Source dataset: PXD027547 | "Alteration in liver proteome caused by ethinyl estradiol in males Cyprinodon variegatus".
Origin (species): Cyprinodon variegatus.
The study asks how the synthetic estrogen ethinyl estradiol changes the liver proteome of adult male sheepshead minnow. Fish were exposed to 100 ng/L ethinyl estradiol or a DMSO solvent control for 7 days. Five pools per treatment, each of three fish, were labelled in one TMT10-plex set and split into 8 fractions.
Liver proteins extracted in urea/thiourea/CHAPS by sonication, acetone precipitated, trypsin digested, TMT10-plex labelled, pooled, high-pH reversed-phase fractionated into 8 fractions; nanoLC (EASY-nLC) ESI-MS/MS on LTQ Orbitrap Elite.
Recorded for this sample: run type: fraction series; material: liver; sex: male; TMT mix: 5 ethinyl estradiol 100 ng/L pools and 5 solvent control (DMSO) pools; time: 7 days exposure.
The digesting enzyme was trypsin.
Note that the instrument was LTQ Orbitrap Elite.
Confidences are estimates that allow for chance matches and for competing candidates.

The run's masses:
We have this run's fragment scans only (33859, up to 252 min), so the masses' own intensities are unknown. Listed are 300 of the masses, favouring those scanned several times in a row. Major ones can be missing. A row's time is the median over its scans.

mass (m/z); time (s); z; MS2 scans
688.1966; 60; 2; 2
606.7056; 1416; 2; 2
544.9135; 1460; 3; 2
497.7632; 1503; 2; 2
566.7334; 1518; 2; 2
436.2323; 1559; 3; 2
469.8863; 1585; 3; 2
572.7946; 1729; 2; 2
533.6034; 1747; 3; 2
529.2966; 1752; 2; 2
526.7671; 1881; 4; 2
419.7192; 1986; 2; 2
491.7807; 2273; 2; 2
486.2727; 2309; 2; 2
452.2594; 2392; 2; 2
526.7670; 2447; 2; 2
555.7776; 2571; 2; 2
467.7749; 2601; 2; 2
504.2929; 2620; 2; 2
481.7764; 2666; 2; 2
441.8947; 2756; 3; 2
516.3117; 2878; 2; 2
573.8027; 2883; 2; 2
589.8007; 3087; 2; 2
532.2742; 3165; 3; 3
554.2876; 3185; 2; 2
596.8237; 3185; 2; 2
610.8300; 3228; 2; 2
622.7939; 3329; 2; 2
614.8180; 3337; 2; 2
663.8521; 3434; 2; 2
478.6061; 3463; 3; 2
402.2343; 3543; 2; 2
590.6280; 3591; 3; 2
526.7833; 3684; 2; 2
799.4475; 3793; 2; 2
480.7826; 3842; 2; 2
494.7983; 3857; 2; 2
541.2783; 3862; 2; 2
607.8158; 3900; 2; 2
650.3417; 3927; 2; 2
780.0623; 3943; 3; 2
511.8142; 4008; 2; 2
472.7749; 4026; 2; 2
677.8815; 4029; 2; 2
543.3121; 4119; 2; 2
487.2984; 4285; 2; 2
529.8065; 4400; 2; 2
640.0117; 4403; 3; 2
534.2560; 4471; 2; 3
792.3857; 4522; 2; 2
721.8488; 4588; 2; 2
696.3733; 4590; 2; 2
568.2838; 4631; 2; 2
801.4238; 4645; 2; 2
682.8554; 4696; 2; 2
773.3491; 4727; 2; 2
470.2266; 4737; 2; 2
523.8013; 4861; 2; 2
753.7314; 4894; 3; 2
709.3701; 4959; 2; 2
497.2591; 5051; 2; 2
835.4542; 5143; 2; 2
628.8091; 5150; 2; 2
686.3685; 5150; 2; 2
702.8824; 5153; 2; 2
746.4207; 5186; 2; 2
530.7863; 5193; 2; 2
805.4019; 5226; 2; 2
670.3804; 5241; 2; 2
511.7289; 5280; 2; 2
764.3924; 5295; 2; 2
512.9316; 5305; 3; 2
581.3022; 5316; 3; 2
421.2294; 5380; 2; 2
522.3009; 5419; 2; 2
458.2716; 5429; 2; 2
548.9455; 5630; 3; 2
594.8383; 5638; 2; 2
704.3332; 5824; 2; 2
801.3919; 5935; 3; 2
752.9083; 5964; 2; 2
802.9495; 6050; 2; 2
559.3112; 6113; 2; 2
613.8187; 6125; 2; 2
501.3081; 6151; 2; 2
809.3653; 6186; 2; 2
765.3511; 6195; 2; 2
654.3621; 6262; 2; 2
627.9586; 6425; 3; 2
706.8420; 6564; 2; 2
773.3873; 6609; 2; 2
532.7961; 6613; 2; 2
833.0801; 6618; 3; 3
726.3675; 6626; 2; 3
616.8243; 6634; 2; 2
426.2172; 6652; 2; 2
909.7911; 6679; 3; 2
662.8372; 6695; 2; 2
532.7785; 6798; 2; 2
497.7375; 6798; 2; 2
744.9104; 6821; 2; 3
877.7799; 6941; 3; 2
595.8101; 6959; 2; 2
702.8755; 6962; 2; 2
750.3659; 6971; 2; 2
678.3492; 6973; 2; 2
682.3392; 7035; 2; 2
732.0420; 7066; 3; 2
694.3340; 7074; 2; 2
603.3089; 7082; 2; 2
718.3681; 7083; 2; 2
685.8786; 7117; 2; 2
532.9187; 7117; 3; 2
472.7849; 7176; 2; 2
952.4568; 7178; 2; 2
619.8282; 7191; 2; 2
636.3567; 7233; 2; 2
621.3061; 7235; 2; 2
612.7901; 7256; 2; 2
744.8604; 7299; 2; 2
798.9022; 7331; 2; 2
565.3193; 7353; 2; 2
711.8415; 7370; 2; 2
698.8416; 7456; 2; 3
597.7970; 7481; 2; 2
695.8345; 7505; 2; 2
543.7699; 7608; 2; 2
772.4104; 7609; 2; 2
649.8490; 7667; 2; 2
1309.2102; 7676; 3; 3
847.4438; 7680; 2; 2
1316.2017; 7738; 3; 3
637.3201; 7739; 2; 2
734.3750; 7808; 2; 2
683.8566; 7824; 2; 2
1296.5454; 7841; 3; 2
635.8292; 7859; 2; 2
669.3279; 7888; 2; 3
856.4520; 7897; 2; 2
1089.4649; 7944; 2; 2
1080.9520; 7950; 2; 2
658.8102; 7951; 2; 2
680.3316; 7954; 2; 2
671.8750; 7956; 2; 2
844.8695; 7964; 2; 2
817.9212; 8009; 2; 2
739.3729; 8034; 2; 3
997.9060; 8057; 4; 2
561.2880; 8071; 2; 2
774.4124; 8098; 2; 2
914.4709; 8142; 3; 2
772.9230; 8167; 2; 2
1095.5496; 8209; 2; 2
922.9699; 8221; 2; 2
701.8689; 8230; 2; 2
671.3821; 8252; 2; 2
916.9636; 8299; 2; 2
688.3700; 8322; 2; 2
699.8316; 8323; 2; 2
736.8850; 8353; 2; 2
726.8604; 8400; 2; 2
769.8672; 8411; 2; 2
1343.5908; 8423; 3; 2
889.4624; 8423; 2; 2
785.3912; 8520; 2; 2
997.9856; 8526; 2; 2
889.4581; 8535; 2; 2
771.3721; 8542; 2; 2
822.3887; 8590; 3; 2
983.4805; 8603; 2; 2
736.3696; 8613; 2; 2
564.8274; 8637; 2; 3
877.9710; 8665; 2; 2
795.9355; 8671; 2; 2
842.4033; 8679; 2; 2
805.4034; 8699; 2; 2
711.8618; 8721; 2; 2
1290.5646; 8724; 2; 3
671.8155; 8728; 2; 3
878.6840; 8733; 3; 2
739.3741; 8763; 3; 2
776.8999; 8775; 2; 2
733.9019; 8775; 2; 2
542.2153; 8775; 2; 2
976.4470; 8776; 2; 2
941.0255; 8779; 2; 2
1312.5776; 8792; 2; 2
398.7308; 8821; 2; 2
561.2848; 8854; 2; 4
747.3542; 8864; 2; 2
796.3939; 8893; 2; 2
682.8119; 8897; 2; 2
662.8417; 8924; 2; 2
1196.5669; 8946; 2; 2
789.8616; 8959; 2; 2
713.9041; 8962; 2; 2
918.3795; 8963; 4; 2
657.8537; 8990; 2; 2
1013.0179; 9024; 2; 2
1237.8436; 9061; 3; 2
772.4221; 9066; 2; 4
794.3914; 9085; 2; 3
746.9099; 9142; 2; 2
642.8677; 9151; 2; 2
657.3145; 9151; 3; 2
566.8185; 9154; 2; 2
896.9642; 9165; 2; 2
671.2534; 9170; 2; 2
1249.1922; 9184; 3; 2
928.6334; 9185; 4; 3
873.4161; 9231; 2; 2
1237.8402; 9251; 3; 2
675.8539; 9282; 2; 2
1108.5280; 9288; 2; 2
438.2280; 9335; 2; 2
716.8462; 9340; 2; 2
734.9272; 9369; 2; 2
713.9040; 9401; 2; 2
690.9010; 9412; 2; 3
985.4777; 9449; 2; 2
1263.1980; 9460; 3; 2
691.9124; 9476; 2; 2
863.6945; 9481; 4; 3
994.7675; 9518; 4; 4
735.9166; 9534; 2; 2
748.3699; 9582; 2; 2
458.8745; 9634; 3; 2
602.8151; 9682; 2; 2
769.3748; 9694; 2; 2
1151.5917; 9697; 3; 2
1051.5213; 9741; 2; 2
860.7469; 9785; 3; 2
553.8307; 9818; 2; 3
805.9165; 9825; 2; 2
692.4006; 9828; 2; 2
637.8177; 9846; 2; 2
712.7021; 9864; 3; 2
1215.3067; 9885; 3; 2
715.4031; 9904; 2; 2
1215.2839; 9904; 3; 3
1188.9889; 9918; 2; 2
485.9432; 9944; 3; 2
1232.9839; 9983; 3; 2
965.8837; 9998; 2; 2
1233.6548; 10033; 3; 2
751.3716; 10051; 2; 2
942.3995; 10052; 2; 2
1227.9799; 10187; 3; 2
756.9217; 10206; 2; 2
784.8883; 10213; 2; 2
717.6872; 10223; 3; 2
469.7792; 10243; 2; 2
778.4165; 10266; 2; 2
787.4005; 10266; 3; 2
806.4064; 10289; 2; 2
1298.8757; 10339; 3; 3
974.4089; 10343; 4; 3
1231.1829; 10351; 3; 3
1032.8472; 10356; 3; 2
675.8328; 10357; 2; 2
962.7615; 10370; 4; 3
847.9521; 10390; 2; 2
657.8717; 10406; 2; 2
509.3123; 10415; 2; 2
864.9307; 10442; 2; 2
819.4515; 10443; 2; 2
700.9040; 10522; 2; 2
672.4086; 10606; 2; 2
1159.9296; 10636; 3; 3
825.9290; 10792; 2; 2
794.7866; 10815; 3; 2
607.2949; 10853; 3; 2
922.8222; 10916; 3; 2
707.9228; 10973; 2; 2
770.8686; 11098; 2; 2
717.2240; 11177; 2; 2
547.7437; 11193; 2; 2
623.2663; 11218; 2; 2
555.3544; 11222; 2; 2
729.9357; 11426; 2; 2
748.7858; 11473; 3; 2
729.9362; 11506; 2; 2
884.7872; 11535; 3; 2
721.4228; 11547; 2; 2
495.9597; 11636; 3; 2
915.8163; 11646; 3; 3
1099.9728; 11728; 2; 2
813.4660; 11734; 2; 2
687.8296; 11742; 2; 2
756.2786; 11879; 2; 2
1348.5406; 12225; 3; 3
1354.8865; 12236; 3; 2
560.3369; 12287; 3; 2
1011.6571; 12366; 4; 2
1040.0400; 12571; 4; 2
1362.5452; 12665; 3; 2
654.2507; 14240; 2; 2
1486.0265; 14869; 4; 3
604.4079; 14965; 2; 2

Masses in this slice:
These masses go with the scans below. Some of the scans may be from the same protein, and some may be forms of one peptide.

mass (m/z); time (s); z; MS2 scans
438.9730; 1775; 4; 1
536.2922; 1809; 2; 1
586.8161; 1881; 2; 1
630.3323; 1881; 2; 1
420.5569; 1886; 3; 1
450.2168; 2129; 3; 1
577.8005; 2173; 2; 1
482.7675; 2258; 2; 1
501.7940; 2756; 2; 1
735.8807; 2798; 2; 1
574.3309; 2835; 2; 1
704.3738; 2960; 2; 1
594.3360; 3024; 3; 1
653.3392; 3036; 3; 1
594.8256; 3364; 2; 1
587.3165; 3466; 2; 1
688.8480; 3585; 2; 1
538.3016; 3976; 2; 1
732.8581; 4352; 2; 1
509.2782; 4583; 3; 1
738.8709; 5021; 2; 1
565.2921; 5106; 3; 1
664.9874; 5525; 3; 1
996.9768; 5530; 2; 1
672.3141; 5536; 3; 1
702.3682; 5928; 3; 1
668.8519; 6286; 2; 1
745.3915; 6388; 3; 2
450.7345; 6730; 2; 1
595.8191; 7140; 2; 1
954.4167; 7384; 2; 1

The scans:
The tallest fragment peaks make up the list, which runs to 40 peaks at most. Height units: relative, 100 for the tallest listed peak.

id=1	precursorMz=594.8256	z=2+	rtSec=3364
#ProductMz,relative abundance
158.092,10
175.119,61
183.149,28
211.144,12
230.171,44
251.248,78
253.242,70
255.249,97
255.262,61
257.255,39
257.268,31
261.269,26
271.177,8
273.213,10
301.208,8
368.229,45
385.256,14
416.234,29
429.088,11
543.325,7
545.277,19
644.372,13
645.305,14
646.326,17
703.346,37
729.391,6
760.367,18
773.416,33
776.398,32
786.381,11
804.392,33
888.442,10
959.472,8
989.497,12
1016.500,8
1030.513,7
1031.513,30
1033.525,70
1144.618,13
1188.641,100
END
Matches:
1. (tmt)-ADETGTPIR - firm
Source protein: Adducin 3 (gamma) a (A0A3Q2EJY1)
Identified fragments: 175.119: y1, 385.256: y3, 543.325: y5, 644.372: y6, 773.416: y7, 888.442: y8, 301.208: b1, 416.234: b2, 545.277: b3, 646.326: b4, 703.346: b5, 804.392: b6, 158.092: y1-NH3, 271.177: y2-NH3, 368.229: y3-NH3, 786.381: b6-H2O, 273.213: a1, 776.398: a6, 1188.641: p, 230.171: intact tag

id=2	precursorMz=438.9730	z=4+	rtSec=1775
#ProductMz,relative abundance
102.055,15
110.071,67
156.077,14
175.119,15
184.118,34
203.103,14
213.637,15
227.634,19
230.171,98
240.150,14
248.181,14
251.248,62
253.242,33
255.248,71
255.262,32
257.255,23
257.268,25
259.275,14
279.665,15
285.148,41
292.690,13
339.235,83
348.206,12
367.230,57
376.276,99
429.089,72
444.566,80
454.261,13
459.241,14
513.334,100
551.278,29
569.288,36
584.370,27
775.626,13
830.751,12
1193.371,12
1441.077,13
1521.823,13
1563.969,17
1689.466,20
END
Matches:
1. (tmt)-HSDENDGGQAHK(tmt) - firm
Source protein: Nuclear cap binding protein subunit 1 (A0A3Q2DZX5)
Identified fragments: 376.276: y1, 513.334: y2, 584.370: y3, 292.690: y3 2+, 367.230: b1, 184.118: b1 2+, 454.261: b2, 227.634: b2 2+, 569.288: b3, 285.148: b3 2+, 348.206: y4-NH3 2+, 551.278: b3-H2O, 339.235: a1, 102.055: imm. E, 110.071: imm. H, 230.171: intact tag

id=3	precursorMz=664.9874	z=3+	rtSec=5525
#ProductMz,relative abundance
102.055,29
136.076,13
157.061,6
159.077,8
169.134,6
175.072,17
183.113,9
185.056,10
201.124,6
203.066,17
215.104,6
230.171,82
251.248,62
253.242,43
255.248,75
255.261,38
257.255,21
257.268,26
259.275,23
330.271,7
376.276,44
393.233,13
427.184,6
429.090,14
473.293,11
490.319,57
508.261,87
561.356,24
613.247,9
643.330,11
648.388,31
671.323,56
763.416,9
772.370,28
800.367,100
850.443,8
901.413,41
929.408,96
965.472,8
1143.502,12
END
Matches:
1. (tmt)-YDYEEVDSDSANK(tmt) - firm
Source protein: Phosphoglucomutase 1 (A0A3Q2CA10)
Identified fragments: 376.276: y1, 490.319: y2, 561.356: y3, 648.388: y4, 763.416: y5, 850.443: y6, 965.472: y7, 393.233: b1, 508.261: b2, 671.323: b3, 800.367: b4, 929.408: b5, 1143.502: b7, 473.293: y2-NH3, 643.330: a3, 772.370: a4, 901.413: a5, 159.077: int. SA, 175.072: int. DS-CO, 185.056: int. DS-H2O, 203.066: int. DS, 215.104: int. VD, 102.055: imm. E, 136.076: imm. Y, 230.171: intact tag

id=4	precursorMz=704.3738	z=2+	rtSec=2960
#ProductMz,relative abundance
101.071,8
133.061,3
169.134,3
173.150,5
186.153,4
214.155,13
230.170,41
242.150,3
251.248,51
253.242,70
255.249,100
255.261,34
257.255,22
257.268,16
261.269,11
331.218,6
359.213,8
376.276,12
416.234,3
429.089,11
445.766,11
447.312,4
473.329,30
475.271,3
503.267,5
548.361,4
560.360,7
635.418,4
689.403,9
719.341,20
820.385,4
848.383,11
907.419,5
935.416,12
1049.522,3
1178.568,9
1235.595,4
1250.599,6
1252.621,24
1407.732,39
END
Matches:
1. (tmt)-EGSTDESPK(tmt) - firm
Source protein: NTR domain-containing protein (A0A3Q2G3I7)
Identified fragments: 376.276: y1, 473.329: y2, 560.360: y3, 689.403: y4, 1049.522: y8, 359.213: b1, 416.234: b2, 503.267: b3, 719.341: b5, 848.383: b6, 935.416: b7, 331.218: a1, 475.271: a3, 820.385: a6, 907.419: a7, 1407.732: p, 230.170: intact tag

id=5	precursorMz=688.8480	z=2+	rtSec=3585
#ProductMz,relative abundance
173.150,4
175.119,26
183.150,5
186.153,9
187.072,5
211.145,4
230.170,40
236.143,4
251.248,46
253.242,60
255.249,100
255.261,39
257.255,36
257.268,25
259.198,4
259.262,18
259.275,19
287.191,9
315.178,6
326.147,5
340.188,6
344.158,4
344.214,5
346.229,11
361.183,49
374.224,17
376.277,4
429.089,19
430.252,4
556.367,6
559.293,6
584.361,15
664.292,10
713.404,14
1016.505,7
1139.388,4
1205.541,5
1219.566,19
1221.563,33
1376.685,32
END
Matches:
1. (tmt)-GSPLESTDGER - firm
Source protein: Nuclear factor 1 (A0A3Q2DQ98)
Identified fragments: 175.119: y1, 361.183: y3, 664.292: y6, 287.191: b1, 374.224: b2, 584.361: b4, 713.404: b5, 1016.505: b8, 344.158: y3-NH3, 259.198: a1, 346.229: a2, 556.367: a4, 1376.685: p, 340.188: int. PLE, 230.170: intact tag

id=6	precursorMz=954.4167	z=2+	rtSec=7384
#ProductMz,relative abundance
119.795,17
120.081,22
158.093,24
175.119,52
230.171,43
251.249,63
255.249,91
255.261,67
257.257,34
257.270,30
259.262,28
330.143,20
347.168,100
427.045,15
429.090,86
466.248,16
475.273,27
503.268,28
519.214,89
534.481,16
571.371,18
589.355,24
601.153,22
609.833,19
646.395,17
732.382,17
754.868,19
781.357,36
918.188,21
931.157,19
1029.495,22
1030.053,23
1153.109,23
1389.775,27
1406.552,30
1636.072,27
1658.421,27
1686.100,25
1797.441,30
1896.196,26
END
Matches:
1. (tmt)-SGEYDFGAAFDGDGDR - good
Source protein: Phosphoglucomutase 1 (A0A3Q2CA10)
Identified fragments: 175.119: y1, 347.168: y3, 519.214: y5, 503.268: b3, 781.357: b5, 158.093: y1-NH3, 330.143: y3-NH3, 475.273: a3, 120.081: imm. F, 230.171: intact tag

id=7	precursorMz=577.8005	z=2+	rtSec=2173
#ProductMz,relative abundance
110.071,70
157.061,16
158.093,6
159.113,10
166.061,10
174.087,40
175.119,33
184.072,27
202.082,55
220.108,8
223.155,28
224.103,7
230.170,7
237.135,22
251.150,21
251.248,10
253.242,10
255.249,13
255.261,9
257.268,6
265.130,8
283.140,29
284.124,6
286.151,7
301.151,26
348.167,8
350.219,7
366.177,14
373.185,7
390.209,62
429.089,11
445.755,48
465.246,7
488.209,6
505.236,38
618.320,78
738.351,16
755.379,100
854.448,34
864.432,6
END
Matches:
1. NSVVHLDSQR - firm
Source protein: Nipsnap homolog 3A (C. elegans) (A0A3Q2DSA3)
Identified fragments: 175.119: y1, 390.209: y3, 505.236: y4, 618.320: y5, 755.379: y6, 854.448: y7, 202.082: b2, 301.151: b3, 158.093: y1-NH3, 286.151: y2-NH3, 373.185: y3-NH3, 488.209: y4-NH3, 738.351: y6-NH3, 184.072: b2-H2O, 283.140: b3-H2O, 284.124: b3-NH3, 174.087: a2, 223.155: int. HL-CO, 237.135: int. VH, 251.150: int. HL, 350.219: int. VHL, 366.177: int. HLD, 465.246: int. VHLD, 110.071: imm. H

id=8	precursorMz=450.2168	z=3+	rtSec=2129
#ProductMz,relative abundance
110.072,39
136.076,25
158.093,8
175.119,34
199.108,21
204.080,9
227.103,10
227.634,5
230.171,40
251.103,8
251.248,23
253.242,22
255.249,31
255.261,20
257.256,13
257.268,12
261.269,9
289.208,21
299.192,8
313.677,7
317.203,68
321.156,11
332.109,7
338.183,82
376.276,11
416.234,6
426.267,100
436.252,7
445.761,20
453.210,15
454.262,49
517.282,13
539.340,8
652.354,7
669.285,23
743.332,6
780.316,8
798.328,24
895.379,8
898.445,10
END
Matches:
1. (tmt)-SHPETDDYR - firm
Source protein: Sec1 family domain containing 1 (A0A3Q2DUM2)
Identified fragments: 175.119: y1, 338.183: y2, 453.210: y3, 669.285: y5, 798.328: y6, 895.379: y7, 317.203: b1, 454.262: b2, 227.634: b2 2+, 158.093: y1-NH3, 321.156: y2-NH3, 780.316: y6-H2O, 436.252: b2-H2O, 289.208: a1, 426.267: a2, 199.108: int. PE-CO, 227.103: int. PE, 332.109: int. TDD, 110.072: imm. H, 136.076: imm. Y, 230.171: intact tag

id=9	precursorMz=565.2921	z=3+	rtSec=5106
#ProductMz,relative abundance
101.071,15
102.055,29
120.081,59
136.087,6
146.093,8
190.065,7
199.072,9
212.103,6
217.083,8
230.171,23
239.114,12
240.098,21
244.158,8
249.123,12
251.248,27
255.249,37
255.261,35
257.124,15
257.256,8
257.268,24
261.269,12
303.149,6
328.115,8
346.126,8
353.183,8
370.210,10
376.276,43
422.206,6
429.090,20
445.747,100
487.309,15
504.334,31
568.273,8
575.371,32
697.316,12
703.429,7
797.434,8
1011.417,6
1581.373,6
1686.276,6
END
Matches:
1. QQLSEEFEQAQK(tmt) - firm
Source protein: Ribosome binding protein 1a (A0A3Q2ECP7)
Identified fragments: 376.276: y1, 504.334: y2, 575.371: y3, 703.429: y4, 257.124: b2, 370.210: b3, 487.309: y2-NH3, 244.158: y2-NH3 2+, 239.114: b2-H2O, 240.098: b2-NH3, 353.183: b3-NH3, 568.273: b5-H2O, 697.316: b6-H2O, 101.071: a1, 199.072: int. SE-H2O, 217.083: int. SE, 328.115: int. SEE-H2O, 346.126: int. SEE, 102.055: imm. E, 120.081: imm. F, 230.171: intact tag

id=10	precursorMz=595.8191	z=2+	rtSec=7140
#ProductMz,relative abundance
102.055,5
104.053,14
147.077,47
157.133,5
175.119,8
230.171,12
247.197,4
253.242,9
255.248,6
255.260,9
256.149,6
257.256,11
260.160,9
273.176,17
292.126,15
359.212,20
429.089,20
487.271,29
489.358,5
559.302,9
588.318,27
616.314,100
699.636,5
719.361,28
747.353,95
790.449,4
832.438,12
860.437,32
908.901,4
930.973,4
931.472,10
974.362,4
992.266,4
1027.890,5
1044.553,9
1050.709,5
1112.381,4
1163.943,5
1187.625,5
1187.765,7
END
Matches:
1. (tmt)-EQEMIALQ - firm
Source protein: Ribosome binding protein 1a (A0A3Q2ECP7)
Identified fragments: 147.077: y1, 260.160: y2, 359.212: b1, 487.271: b2, 616.314: b3, 747.353: b4, 860.437: b5, 931.472: b6, 1044.553: b7, 588.318: a3, 719.361: a4, 832.438: a5, 102.055: imm. E, 104.053: imm. M, 230.171: intact tag

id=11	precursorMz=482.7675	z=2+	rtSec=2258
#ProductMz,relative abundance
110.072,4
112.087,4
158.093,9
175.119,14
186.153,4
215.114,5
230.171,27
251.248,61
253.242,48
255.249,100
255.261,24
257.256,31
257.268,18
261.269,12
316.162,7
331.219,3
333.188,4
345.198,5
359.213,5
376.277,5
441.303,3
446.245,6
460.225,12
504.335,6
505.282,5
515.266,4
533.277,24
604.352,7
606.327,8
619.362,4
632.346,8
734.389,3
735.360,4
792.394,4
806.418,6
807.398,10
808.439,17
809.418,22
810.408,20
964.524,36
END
Matches:
1. (tmt)-Q(deam)SSVSAR - firm
Source protein: Uncharacterized protein (A0A3Q2CXR3)
Identified fragments: 175.119: y1, 333.188: y3, 606.327: y6, 359.213: b1, 446.245: b2, 533.277: b3, 632.346: b4, 158.093: y1-NH3, 316.162: y3-NH3, 515.266: b3-H2O, 331.219: a1, 505.282: a3, 604.352: a4, 964.524: p, 112.087: imm. R-NH3, 230.171: intact tag

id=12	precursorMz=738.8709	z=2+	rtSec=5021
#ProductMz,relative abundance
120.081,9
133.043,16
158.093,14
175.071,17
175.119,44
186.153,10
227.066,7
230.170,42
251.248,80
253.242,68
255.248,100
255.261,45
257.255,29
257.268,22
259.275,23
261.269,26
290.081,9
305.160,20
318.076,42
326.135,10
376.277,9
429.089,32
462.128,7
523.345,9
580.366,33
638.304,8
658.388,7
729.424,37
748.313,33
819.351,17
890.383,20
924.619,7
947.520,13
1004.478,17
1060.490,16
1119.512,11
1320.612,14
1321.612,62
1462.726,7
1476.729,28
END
Matches:
1. (tmt)-QDC(cam)DAALGLER - firm
Source protein: Sperm associated antigen 1 (SPAG1, A0A3Q2D2E4)
Identified fragments: 175.119: y1, 658.388: y6, 729.424: y7, 1004.478: y9, 1119.512: y10, 748.313: b4, 819.351: b5, 890.383: b6, 1060.490: b8, 158.093: y1-NH3, 1476.729: p, 462.128: int. DC(cam)DA, 133.043: imm. C(cam), 230.170: intact tag

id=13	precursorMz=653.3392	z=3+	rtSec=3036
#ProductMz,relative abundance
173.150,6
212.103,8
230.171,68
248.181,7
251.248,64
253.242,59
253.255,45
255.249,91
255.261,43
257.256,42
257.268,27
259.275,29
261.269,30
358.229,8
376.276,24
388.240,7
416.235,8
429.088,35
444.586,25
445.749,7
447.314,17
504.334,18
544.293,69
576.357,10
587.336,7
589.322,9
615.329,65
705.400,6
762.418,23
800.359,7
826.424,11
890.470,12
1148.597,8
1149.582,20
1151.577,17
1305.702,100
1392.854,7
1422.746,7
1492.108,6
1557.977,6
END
Matches:
1. (tmt)-QADAPNNQQGEEAK(tmt) - firm
Source protein: Programmed cell death protein 5 (A0A3Q2DEA4)
Identified fragments: 376.276: y1, 447.314: y2, 576.357: y3, 705.400: y4, 762.418: y5, 890.470: y6, 445.749: y6 2+, 358.229: b1, 544.293: b3, 615.329: b4, 826.424: b6, 587.336: a4, 230.171: intact tag

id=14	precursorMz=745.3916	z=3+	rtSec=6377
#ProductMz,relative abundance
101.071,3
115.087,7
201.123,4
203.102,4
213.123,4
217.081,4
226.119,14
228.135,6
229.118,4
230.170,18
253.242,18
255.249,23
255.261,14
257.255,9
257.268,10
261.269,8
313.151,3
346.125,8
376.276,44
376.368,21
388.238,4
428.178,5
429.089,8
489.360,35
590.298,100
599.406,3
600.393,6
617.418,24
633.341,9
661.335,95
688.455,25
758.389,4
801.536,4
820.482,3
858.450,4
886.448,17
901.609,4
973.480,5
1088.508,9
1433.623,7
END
Matches:
1. (tmt)-ASSDAPQSDTEDLAQLK(tmt) - firm
Source protein: Ribosome binding protein 1a (A0A3Q2ECP7)
Identified fragments: 376.276: y1, 489.360: y2, 617.418: y3, 688.455: y4, 801.536: y5, 388.238: b2, 590.298: b4, 661.335: b5, 758.389: b6, 886.448: b7, 973.480: b8, 1088.508: b9, 1433.623: b12, 599.406: y3-H2O, 600.393: y3-NH3, 633.341: a5, 858.450: a7, 201.123: int. DL-CO, 217.081: int. DT, 226.119: int. PQ, 229.118: int. DL, 313.151: int. PQS, 346.125: int. DTE, 428.178: int. PQSD, 101.071: imm. Q, 230.170: intact tag

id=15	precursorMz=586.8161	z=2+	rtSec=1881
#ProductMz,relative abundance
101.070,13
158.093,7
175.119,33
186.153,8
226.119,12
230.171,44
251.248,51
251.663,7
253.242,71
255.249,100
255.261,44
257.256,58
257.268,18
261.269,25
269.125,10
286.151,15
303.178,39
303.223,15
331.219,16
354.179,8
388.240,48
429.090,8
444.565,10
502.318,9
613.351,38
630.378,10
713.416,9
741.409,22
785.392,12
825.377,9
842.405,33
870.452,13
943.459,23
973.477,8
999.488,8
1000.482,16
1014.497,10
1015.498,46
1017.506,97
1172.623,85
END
Matches:
1. (tmt)-TGPQQEQR - firm
Source protein: Nipsnap homolog 3A (C. elegans) (A0A3Q2DSA3)
Identified fragments: 175.119: y1, 303.178: y2, 785.392: y6, 842.405: y7, 331.219: b1, 388.240: b2, 613.351: b4, 741.409: b5, 870.452: b6, 158.093: y1-NH3, 286.151: y2-NH3, 303.223: a1, 713.416: a5, 1172.623: p, 354.179: int. PQQ, 101.070: imm. Q, 230.171: intact tag

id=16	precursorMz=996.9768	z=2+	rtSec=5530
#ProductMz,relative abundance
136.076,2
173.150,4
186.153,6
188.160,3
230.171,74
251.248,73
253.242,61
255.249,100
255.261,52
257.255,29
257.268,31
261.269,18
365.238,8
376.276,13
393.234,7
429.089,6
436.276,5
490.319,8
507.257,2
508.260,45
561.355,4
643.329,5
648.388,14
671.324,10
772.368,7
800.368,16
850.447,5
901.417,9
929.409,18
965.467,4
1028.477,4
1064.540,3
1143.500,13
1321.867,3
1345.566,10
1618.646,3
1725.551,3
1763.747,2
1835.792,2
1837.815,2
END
The same neutral mass as scan 3, at another charge and at about the same time. The peaks in common include scan 3's b5, b7, y1, y2, y3, y4, y6 and y7.
Matches:
1. (tmt)-YDYEEVDSDSANK(tmt) - firm
Source protein: Phosphoglucomutase 1 (A0A3Q2CA10)
Identified fragments: 376.276: y1, 490.319: y2, 561.355: y3, 648.388: y4, 850.447: y6, 965.467: y7, 1064.540: y8, 393.234: b1, 508.260: b2, 671.324: b3, 800.368: b4, 929.409: b5, 1028.477: b6, 1143.500: b7, 1345.566: b9, 365.238: a1, 643.329: a3, 772.368: a4, 901.417: a5, 136.076: imm. Y, 230.171: intact tag

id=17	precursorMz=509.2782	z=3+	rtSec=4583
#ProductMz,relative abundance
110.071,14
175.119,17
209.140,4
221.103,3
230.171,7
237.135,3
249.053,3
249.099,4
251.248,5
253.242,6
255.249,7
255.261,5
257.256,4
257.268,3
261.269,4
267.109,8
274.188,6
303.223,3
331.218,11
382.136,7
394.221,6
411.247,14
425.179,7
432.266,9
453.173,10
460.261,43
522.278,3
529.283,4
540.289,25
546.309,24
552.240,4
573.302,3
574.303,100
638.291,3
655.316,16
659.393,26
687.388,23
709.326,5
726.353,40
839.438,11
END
Matches:
1. (tmt)-TENLLADEHVR - firm
Source protein: Ribosome binding protein 1a (A0A3Q2ECP7)
Identified fragments: 175.119: y1, 274.188: y2, 411.247: y3, 540.289: y4, 655.316: y5, 726.353: y6, 839.438: y7, 331.218: b1, 460.261: b2, 574.303: b3, 687.388: b4, 394.221: y3-NH3, 522.278: y4-H2O, 638.291: y5-NH3, 709.326: y6-NH3, 303.223: a1, 432.266: a2, 546.309: a3, 659.393: a4, 209.140: int. HV-CO, 237.135: int. HV, 249.099: int. EH-H2O, 267.109: int. EH, 382.136: int. DEH, 453.173: int. ADEH, 110.071: imm. H, 230.171: intact tag

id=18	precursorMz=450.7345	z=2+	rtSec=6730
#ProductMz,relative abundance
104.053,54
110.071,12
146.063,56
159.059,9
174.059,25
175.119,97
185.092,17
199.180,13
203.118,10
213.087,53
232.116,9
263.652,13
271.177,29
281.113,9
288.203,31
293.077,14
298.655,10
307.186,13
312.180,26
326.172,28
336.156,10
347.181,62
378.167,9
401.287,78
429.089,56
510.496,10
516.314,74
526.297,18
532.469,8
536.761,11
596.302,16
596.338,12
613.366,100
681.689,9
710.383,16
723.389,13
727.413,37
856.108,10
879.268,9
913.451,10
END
Matches:
1. (ac)-MNPDIIR - firm
Source protein: Acyl-coenzyme A oxidase (A0A3Q2D1G6)
Identified fragments: 175.119: y1, 288.203: y2, 401.287: y3, 516.314: y4, 613.366: y5, 307.186: y5 2+, 727.413: y6, 174.059: b1, 271.177: y2-NH3, 596.338: y5-NH3, 710.383: y6-NH3, 146.063: a1, 185.092: int. PD-CO, 213.087: int. PD, 326.172: int. PDI, 104.053: imm. M

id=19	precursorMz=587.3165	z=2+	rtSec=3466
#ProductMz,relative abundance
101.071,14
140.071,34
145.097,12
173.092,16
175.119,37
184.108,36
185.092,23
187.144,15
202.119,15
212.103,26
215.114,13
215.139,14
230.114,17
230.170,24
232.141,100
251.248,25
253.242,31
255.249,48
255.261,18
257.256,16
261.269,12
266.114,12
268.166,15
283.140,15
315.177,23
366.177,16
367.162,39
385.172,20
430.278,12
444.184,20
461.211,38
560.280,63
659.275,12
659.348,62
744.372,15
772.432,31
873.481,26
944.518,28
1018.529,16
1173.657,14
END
Matches:
1. QTATLVVGGDGR - firm
Source protein: Phosphoglucomutase 1 (A0A3Q2CA10)
Identified fragments: 175.119: y1, 232.141: y2, 461.211: y5, 560.280: y6, 659.348: y7, 772.432: y8, 873.481: y9, 944.518: y10, 230.114: b2, 215.114: y2-NH3, 444.184: y5-NH3, 212.103: b2-H2O, 283.140: b3-H2O, 385.172: b4-NH3, 101.071: a1, 202.119: a2, 145.097: int. TA-CO, 173.092: int. TA, 187.144: int. TL-CO, 215.139: int. TL

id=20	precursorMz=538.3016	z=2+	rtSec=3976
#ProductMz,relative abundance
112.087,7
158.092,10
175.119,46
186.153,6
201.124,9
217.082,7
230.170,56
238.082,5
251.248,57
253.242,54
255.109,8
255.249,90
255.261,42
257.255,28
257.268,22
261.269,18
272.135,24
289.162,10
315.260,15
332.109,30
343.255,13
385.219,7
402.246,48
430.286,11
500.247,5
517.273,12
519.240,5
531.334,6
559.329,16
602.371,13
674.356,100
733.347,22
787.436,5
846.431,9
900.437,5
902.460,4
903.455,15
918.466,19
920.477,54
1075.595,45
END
Matches:
1. (tmt)-ISEDINR - firm
Source protein: Acyl-coenzyme A oxidase (A0A3Q2D1G6)
Identified fragments: 175.119: y1, 289.162: y2, 402.246: y3, 517.273: y4, 733.347: y6, 343.255: b1, 430.286: b2, 559.329: b3, 674.356: b4, 787.436: b5, 158.092: y1-NH3, 272.135: y2-NH3, 385.219: y3-NH3, 500.247: y4-NH3, 315.260: a1, 531.334: a3, 1075.595: p, 332.109: int. SED, 112.087: imm. R-NH3, 230.170: intact tag

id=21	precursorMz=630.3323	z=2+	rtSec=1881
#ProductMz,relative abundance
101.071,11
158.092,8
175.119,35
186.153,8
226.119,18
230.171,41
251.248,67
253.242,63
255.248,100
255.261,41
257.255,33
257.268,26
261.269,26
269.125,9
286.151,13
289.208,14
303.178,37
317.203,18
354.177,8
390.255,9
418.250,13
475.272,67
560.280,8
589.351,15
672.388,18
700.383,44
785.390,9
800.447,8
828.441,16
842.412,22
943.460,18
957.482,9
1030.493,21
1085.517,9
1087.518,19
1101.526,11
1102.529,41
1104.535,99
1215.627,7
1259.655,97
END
Relative to scan 15, this peptide measures about 87.03 Da heavier. Shared peaks include that scan's y1, y2, y6 and y7. Moved by the same mass: that scan's b1 to 418.250 (b2 here), b2 to 475.272 (b3 here), b4 to 700.383 (b5 here), b5 to 828.441 (b6 here), b6 to 957.482 (b7 here).
Matches:
1. (tmt)-STGPQQEQR - firm
Source protein: Nipsnap homolog 3A (C. elegans) (A0A3Q2DSA3)
Identified fragments: 175.119: y1, 303.178: y2, 560.280: y4, 785.390: y6, 842.412: y7, 943.460: y8, 317.203: b1, 418.250: b2, 475.272: b3, 700.383: b5, 828.441: b6, 957.482: b7, 158.092: y1-NH3, 286.151: y2-NH3, 289.208: a1, 390.255: a2, 672.388: a5, 800.447: a6, 1259.655: p, 354.177: int. PQQ, 101.071: imm. Q, 230.171: intact tag

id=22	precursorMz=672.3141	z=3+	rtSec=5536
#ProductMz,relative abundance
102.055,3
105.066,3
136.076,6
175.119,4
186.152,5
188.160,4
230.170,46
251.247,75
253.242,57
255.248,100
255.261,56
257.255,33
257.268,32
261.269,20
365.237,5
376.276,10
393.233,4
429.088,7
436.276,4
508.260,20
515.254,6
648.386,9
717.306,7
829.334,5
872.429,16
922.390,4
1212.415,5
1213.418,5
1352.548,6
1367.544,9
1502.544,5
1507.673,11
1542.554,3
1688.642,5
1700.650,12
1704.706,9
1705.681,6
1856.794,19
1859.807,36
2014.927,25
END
Matches:
1. (tmt)-YDYEEVDSDSANK(tmt) plus a sodium ion in place of a proton (+21.982 Da), site not determined - speculative
Source protein: Phosphoglucomutase 1 (A0A3Q2CA10), if the peptide is right
Identified fragments: 376.276: y1, 648.386: y4, 1507.673: y11, 393.233: b1, 508.260: b2, 1367.544: b9, 365.237: a1, 2014.927: p, 102.055: imm. E, 136.076: imm. Y, 230.170: intact tag

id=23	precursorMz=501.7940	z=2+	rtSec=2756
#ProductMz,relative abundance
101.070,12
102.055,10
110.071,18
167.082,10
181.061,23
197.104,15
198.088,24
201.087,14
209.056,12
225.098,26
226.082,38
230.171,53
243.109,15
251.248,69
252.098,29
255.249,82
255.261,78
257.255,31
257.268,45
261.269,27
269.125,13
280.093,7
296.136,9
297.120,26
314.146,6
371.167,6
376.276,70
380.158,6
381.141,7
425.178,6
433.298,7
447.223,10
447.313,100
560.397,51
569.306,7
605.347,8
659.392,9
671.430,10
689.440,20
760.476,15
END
Matches:
1. QNAELAK(tmt) - firm
Source protein: Ribosome binding protein 1a (A0A3Q2ECP7)
Identified fragments: 376.276: y1, 447.313: y2, 560.397: y3, 689.440: y4, 760.476: y5, 243.109: b2, 314.146: b3, 671.430: y4-H2O, 225.098: b2-H2O, 226.082: b2-NH3, 296.136: b3-H2O, 297.120: b3-NH3, 425.178: b4-H2O, 101.070: a1, 102.055: imm. E, 230.171: intact tag

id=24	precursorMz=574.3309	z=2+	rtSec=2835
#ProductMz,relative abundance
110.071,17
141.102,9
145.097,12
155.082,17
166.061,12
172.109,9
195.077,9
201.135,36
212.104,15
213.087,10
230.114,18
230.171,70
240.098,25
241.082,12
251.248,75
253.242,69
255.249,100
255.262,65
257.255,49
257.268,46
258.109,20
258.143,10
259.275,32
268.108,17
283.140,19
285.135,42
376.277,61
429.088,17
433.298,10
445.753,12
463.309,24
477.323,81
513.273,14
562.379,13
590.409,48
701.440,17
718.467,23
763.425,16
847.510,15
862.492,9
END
Matches:
1. ATQEQLTK(tmt) - firm
Source protein: Ribosome binding protein 1a (A0A3Q2ECP7)
Identified fragments: 376.277: y1, 477.323: y2, 590.409: y3, 718.467: y4, 847.510: y5, 701.440: y4-NH3, 155.082: b2-H2O, 283.140: b3-H2O, 145.097: a2, 230.171: intact tag

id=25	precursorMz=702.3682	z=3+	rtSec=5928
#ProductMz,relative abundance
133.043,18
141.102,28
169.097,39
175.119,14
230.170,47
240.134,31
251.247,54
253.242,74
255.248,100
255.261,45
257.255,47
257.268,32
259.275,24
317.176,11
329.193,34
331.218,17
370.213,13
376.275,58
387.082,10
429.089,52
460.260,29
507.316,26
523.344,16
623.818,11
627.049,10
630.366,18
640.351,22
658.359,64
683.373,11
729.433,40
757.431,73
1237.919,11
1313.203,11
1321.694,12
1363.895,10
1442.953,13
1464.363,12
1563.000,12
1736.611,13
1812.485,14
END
Matches:
1. (tmt)-TEPTVPAAAADDTEMK(tmt) - good
Source protein: Vesicle-associated membrane protein-associated protein A (A0A3Q2FG38)
Identified fragments: 376.275: y1, 507.316: y2, 331.218: b1, 460.260: b2, 658.359: b4, 757.431: b5, 640.351: b4-H2O, 630.366: a4, 729.433: a5, 240.134: int. PAA, 230.170: intact tag

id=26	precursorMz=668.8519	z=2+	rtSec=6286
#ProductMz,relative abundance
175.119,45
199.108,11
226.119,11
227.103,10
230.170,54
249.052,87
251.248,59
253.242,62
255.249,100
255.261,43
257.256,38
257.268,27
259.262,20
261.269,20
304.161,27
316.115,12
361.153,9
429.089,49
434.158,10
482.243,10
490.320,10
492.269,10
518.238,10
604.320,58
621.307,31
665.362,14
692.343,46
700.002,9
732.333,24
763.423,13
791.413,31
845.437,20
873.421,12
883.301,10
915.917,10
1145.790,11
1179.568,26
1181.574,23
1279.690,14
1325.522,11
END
Matches:
1. (tmt)-FDEAVIEER - good
Source protein: Sorting nexin-15 (A0A3Q2D598)
Identified fragments: 175.119: y1, 304.161: y2, 845.437: y7, 492.269: b2, 621.307: b3, 692.343: b4, 791.413: b5, 763.423: a5, 230.170: intact tag

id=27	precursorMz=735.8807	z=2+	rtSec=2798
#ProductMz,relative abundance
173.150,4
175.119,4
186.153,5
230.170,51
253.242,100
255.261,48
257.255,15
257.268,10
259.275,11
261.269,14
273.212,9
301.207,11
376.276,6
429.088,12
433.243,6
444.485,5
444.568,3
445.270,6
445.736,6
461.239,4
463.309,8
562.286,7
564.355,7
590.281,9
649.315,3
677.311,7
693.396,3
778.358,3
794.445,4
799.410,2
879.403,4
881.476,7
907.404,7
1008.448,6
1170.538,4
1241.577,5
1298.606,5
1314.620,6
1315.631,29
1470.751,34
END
Matches:
1. (tmt)-AC(cam)ESTETSK(tmt) - firm
Source protein: NTR domain-containing protein (A0A3Q2G3I7)
Identified fragments: 376.276: y1, 463.309: y2, 564.355: y3, 693.396: y4, 794.445: y5, 881.476: y6, 1170.538: y8, 301.207: b1, 461.239: b2, 590.281: b3, 677.311: b4, 778.358: b5, 907.404: b6, 1008.448: b7, 273.212: a1, 433.243: a2, 562.286: a3, 649.315: a4, 879.403: a6, 1470.751: p, 230.170: intact tag

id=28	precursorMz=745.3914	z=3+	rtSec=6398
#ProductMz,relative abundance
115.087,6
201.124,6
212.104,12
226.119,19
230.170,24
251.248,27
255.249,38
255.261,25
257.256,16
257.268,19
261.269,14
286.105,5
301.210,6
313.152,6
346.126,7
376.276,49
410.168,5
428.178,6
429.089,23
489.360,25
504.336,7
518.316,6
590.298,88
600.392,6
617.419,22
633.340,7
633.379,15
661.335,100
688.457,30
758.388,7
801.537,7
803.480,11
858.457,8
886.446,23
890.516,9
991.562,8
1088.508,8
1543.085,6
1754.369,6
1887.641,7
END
Same precursor as scan 14 and at about the same time. The peaks in common include scan 14's b6, b7, b9, y1, y2, y3, y4 and y5.
Matches:
1. (tmt)-ASSDAPQSDTEDLAQLK(tmt) - firm
Source protein: Ribosome binding protein 1a (A0A3Q2ECP7)
Identified fragments: 376.276: y1, 489.360: y2, 617.419: y3, 688.457: y4, 801.537: y5, 301.210: b1, 590.298: b4, 661.335: b5, 758.388: b6, 886.446: b7, 1088.508: b9, 600.392: y3-NH3, 633.340: a5, 858.457: a7, 226.119: int. PQ, 313.152: int. PQS, 346.126: int. DTE, 428.178: int. PQSD, 230.170: intact tag

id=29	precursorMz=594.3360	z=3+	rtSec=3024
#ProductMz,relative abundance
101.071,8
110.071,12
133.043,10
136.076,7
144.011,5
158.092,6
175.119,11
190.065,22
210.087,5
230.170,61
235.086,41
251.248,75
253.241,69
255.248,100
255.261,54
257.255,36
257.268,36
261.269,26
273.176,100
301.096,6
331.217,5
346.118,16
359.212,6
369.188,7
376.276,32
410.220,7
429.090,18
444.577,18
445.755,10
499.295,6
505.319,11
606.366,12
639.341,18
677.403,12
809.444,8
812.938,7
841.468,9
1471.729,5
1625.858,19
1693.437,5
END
Matches: no reliable match

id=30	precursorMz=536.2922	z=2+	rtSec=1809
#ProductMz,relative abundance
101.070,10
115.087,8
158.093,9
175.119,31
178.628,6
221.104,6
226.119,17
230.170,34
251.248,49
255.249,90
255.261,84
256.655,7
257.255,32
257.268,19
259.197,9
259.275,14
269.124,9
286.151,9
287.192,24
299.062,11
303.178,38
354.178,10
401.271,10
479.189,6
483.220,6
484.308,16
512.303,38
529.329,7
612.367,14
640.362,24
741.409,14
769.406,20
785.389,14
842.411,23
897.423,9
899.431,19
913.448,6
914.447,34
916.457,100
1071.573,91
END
Compared with scan 15, this peptide measures about 101.05 Da lighter. Recurring here: that scan's y1, y2 and y6. Moved by the same mass: that scan's b2 to 287.192 (b1 here), b4 to 512.303 (b3 here), b5 to 640.362 (b4 here), b6 to 769.406 (b5 here).
Matches:
1. (tmt)-GPQQEQR - firm
Source protein: Nipsnap homolog 3A (C. elegans) (A0A3Q2DSA3)
Identified fragments: 175.119: y1, 303.178: y2, 785.389: y6, 287.192: b1, 512.303: b3, 640.362: b4, 769.406: b5, 158.093: y1-NH3, 286.151: y2-NH3, 259.197: a1, 484.308: a3, 612.367: a4, 741.409: a5, 1071.573: p, 354.178: int. PQQ, 483.220: int. PQQE, 101.070: imm. Q, 230.170: intact tag

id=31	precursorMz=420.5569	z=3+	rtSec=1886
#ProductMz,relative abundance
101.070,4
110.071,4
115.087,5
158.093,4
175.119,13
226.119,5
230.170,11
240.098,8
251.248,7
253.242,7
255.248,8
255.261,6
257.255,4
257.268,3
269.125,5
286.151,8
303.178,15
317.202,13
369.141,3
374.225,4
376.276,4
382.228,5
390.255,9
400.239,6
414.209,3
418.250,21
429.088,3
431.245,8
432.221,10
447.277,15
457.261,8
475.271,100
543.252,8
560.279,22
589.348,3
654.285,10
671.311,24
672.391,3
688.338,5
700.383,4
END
Same neutral mass as scan 21, at another charge and at about the same time. The peaks in common include that scan's b1, b2, b3, b5, y1, y2 and y4.
Matches:
1. (tmt)-STGPQQEQR - firm
Source protein: Nipsnap homolog 3A (C. elegans) (A0A3Q2DSA3)
Identified fragments: 175.119: y1, 303.178: y2, 432.221: y3, 560.279: y4, 688.338: y5, 317.202: b1, 418.250: b2, 475.271: b3, 700.383: b5, 158.093: y1-NH3, 286.151: y2-NH3, 414.209: y3-H2O, 543.252: y4-NH3, 671.311: y5-NH3, 400.239: b2-H2O, 457.261: b3-H2O, 390.255: a2, 447.277: a3, 672.391: a5, 226.119: int. PQ, 101.070: imm. Q, 230.170: intact tag

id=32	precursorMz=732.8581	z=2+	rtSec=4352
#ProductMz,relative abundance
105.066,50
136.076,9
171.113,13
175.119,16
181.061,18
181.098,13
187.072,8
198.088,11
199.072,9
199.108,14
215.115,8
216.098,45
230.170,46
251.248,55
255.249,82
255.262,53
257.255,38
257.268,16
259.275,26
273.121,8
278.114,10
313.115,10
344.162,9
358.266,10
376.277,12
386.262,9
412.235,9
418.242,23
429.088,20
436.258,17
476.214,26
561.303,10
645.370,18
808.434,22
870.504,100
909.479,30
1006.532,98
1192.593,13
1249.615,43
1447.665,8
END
Matches:
1. SQGGEPTYNISVGR - firm
Source protein: Profilin (A0A3Q2CN37)
Identified fragments: 175.119: y1, 418.242: y4, 645.370: y6, 808.434: y7, 909.479: y8, 1006.532: y9, 1192.593: y11, 1249.615: y12, 216.098: b2, 273.121: b3, 215.115: y2-NH3, 198.088: b2-H2O, 199.072: b2-NH3, 313.115: b4-NH3, 476.214: int. PTYN, 136.076: imm. Y

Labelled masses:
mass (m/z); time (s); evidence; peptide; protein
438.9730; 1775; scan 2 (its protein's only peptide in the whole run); (tmt)-HSDENDGGQAHK(tmt); Nuclear cap binding protein subunit 1 (A0A3Q2DZX5) (rests on one peptide)
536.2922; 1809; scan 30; (tmt)-GPQQEQR; Nipsnap homolog 3A (C. elegans) (A0A3Q2DSA3)
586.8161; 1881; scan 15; (tmt)-TGPQQEQR; Nipsnap homolog 3A (C. elegans) (A0A3Q2DSA3)
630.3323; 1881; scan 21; (tmt)-STGPQQEQR; Nipsnap homolog 3A (C. elegans) (A0A3Q2DSA3)
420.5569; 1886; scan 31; (tmt)-STGPQQEQR; Nipsnap homolog 3A (C. elegans) (A0A3Q2DSA3)
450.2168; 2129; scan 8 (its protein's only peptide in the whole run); (tmt)-SHPETDDYR; Sec1 family domain containing 1 (A0A3Q2DUM2) (rests on one peptide)
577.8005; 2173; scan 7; NSVVHLDSQR; Nipsnap homolog 3A (C. elegans) (A0A3Q2DSA3)
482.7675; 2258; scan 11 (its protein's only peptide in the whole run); (tmt)-Q(deam)SSVSAR; Uncharacterized protein (A0A3Q2CXR3) (rests on one peptide)
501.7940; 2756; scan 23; QNAELAK(tmt); Ribosome binding protein 1a (A0A3Q2ECP7)
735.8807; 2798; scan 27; (tmt)-AC(cam)ESTETSK(tmt); NTR domain-containing protein (A0A3Q2G3I7)
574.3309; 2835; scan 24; ATQEQLTK(tmt); Ribosome binding protein 1a (A0A3Q2ECP7)
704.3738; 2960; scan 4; (tmt)-EGSTDESPK(tmt); NTR domain-containing protein (A0A3Q2G3I7)
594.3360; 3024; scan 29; no label; -
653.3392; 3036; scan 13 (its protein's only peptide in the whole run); (tmt)-QADAPNNQQGEEAK(tmt); Programmed cell death protein 5 (A0A3Q2DEA4) (rests on one peptide)
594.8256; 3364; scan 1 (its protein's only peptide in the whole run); (tmt)-ADETGTPIR; Adducin 3 (gamma) a (A0A3Q2EJY1) (rests on one peptide)
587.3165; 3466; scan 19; QTATLVVGGDGR; Phosphoglucomutase 1 (A0A3Q2CA10)
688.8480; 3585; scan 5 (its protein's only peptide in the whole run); (tmt)-GSPLESTDGER; Nuclear factor 1 (A0A3Q2DQ98) (rests on one peptide)
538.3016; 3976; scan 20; (tmt)-ISEDINR; Acyl-coenzyme A oxidase (A0A3Q2D1G6)
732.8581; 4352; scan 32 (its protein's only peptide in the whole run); SQGGEPTYNISVGR; Profilin (A0A3Q2CN37) (rests on one peptide)
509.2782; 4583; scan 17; (tmt)-TENLLADEHVR; Ribosome binding protein 1a (A0A3Q2ECP7)
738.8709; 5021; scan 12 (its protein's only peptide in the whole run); (tmt)-QDC(cam)DAALGLER; SPAG1 (rests on one peptide)
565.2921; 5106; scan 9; QQLSEEFEQAQK(tmt); Ribosome binding protein 1a (A0A3Q2ECP7)
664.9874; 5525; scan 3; (tmt)-YDYEEVDSDSANK(tmt); Phosphoglucomutase 1 (A0A3Q2CA10)
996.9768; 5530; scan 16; (tmt)-YDYEEVDSDSANK(tmt); Phosphoglucomutase 1 (A0A3Q2CA10)
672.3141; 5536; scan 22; (tmt)-YDYEEVDSDSANK(tmt) and a sodium ion in place of a proton (+21.982 Da), position not fixed by the fragments (only a guess); Phosphoglucomutase 1 (A0A3Q2CA10), if the peptide is right
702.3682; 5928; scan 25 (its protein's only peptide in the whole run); (tmt)-TEPTVPAAAADDTEMK(tmt); Vesicle-associated membrane protein-associated protein A (A0A3Q2FG38) (rests on one peptide)
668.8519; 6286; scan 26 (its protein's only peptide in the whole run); (tmt)-FDEAVIEER; Sorting nexin-15 (A0A3Q2D598) (rests on one peptide)
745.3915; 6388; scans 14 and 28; (tmt)-ASSDAPQSDTEDLAQLK(tmt); Ribosome binding protein 1a (A0A3Q2ECP7)
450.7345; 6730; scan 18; (ac)-MNPDIIR; Acyl-coenzyme A oxidase (A0A3Q2D1G6)
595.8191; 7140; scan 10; (tmt)-EQEMIALQ; Ribosome binding protein 1a (A0A3Q2ECP7)
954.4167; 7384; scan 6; (tmt)-SGEYDFGAAFDGDGDR; Phosphoglucomutase 1 (A0A3Q2CA10)

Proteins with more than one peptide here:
- Scans 3, 6, 16 and 19: 3 peptides of Phosphoglucomutase 1 (A0A3Q2CA10). These scans cover residues 53-64, 277-292 and 427-439 of its 561 residues. Scan 22 may belong here too.
- Scans 4 and 27: 2 peptides of NTR domain-containing protein (A0A3Q2G3I7). These scans cover residues 6-14 and 70-78 of its 158 residues.
- Scans 7, 15, 21, 30 and 31: 4 peptides of Nipsnap homolog 3A (C. elegans) (A0A3Q2DSA3). These scans cover residues 29-37 and 228-237 of its 250 residues.
- Scans 9, 10, 14, 17, 23, 24 and 28: 6 peptides of Ribosome binding protein 1a (A0A3Q2ECP7). These scans cover residues 448-455, 516-522, 538-548, 1026-1037, 1051-1067 and 1093-1100 of its 1127 residues.
- Scans 18 and 20: 2 peptides of Acyl-coenzyme A oxidase (A0A3Q2D1G6). These scans cover residues 1-7 and 355-361 of its 661 residues.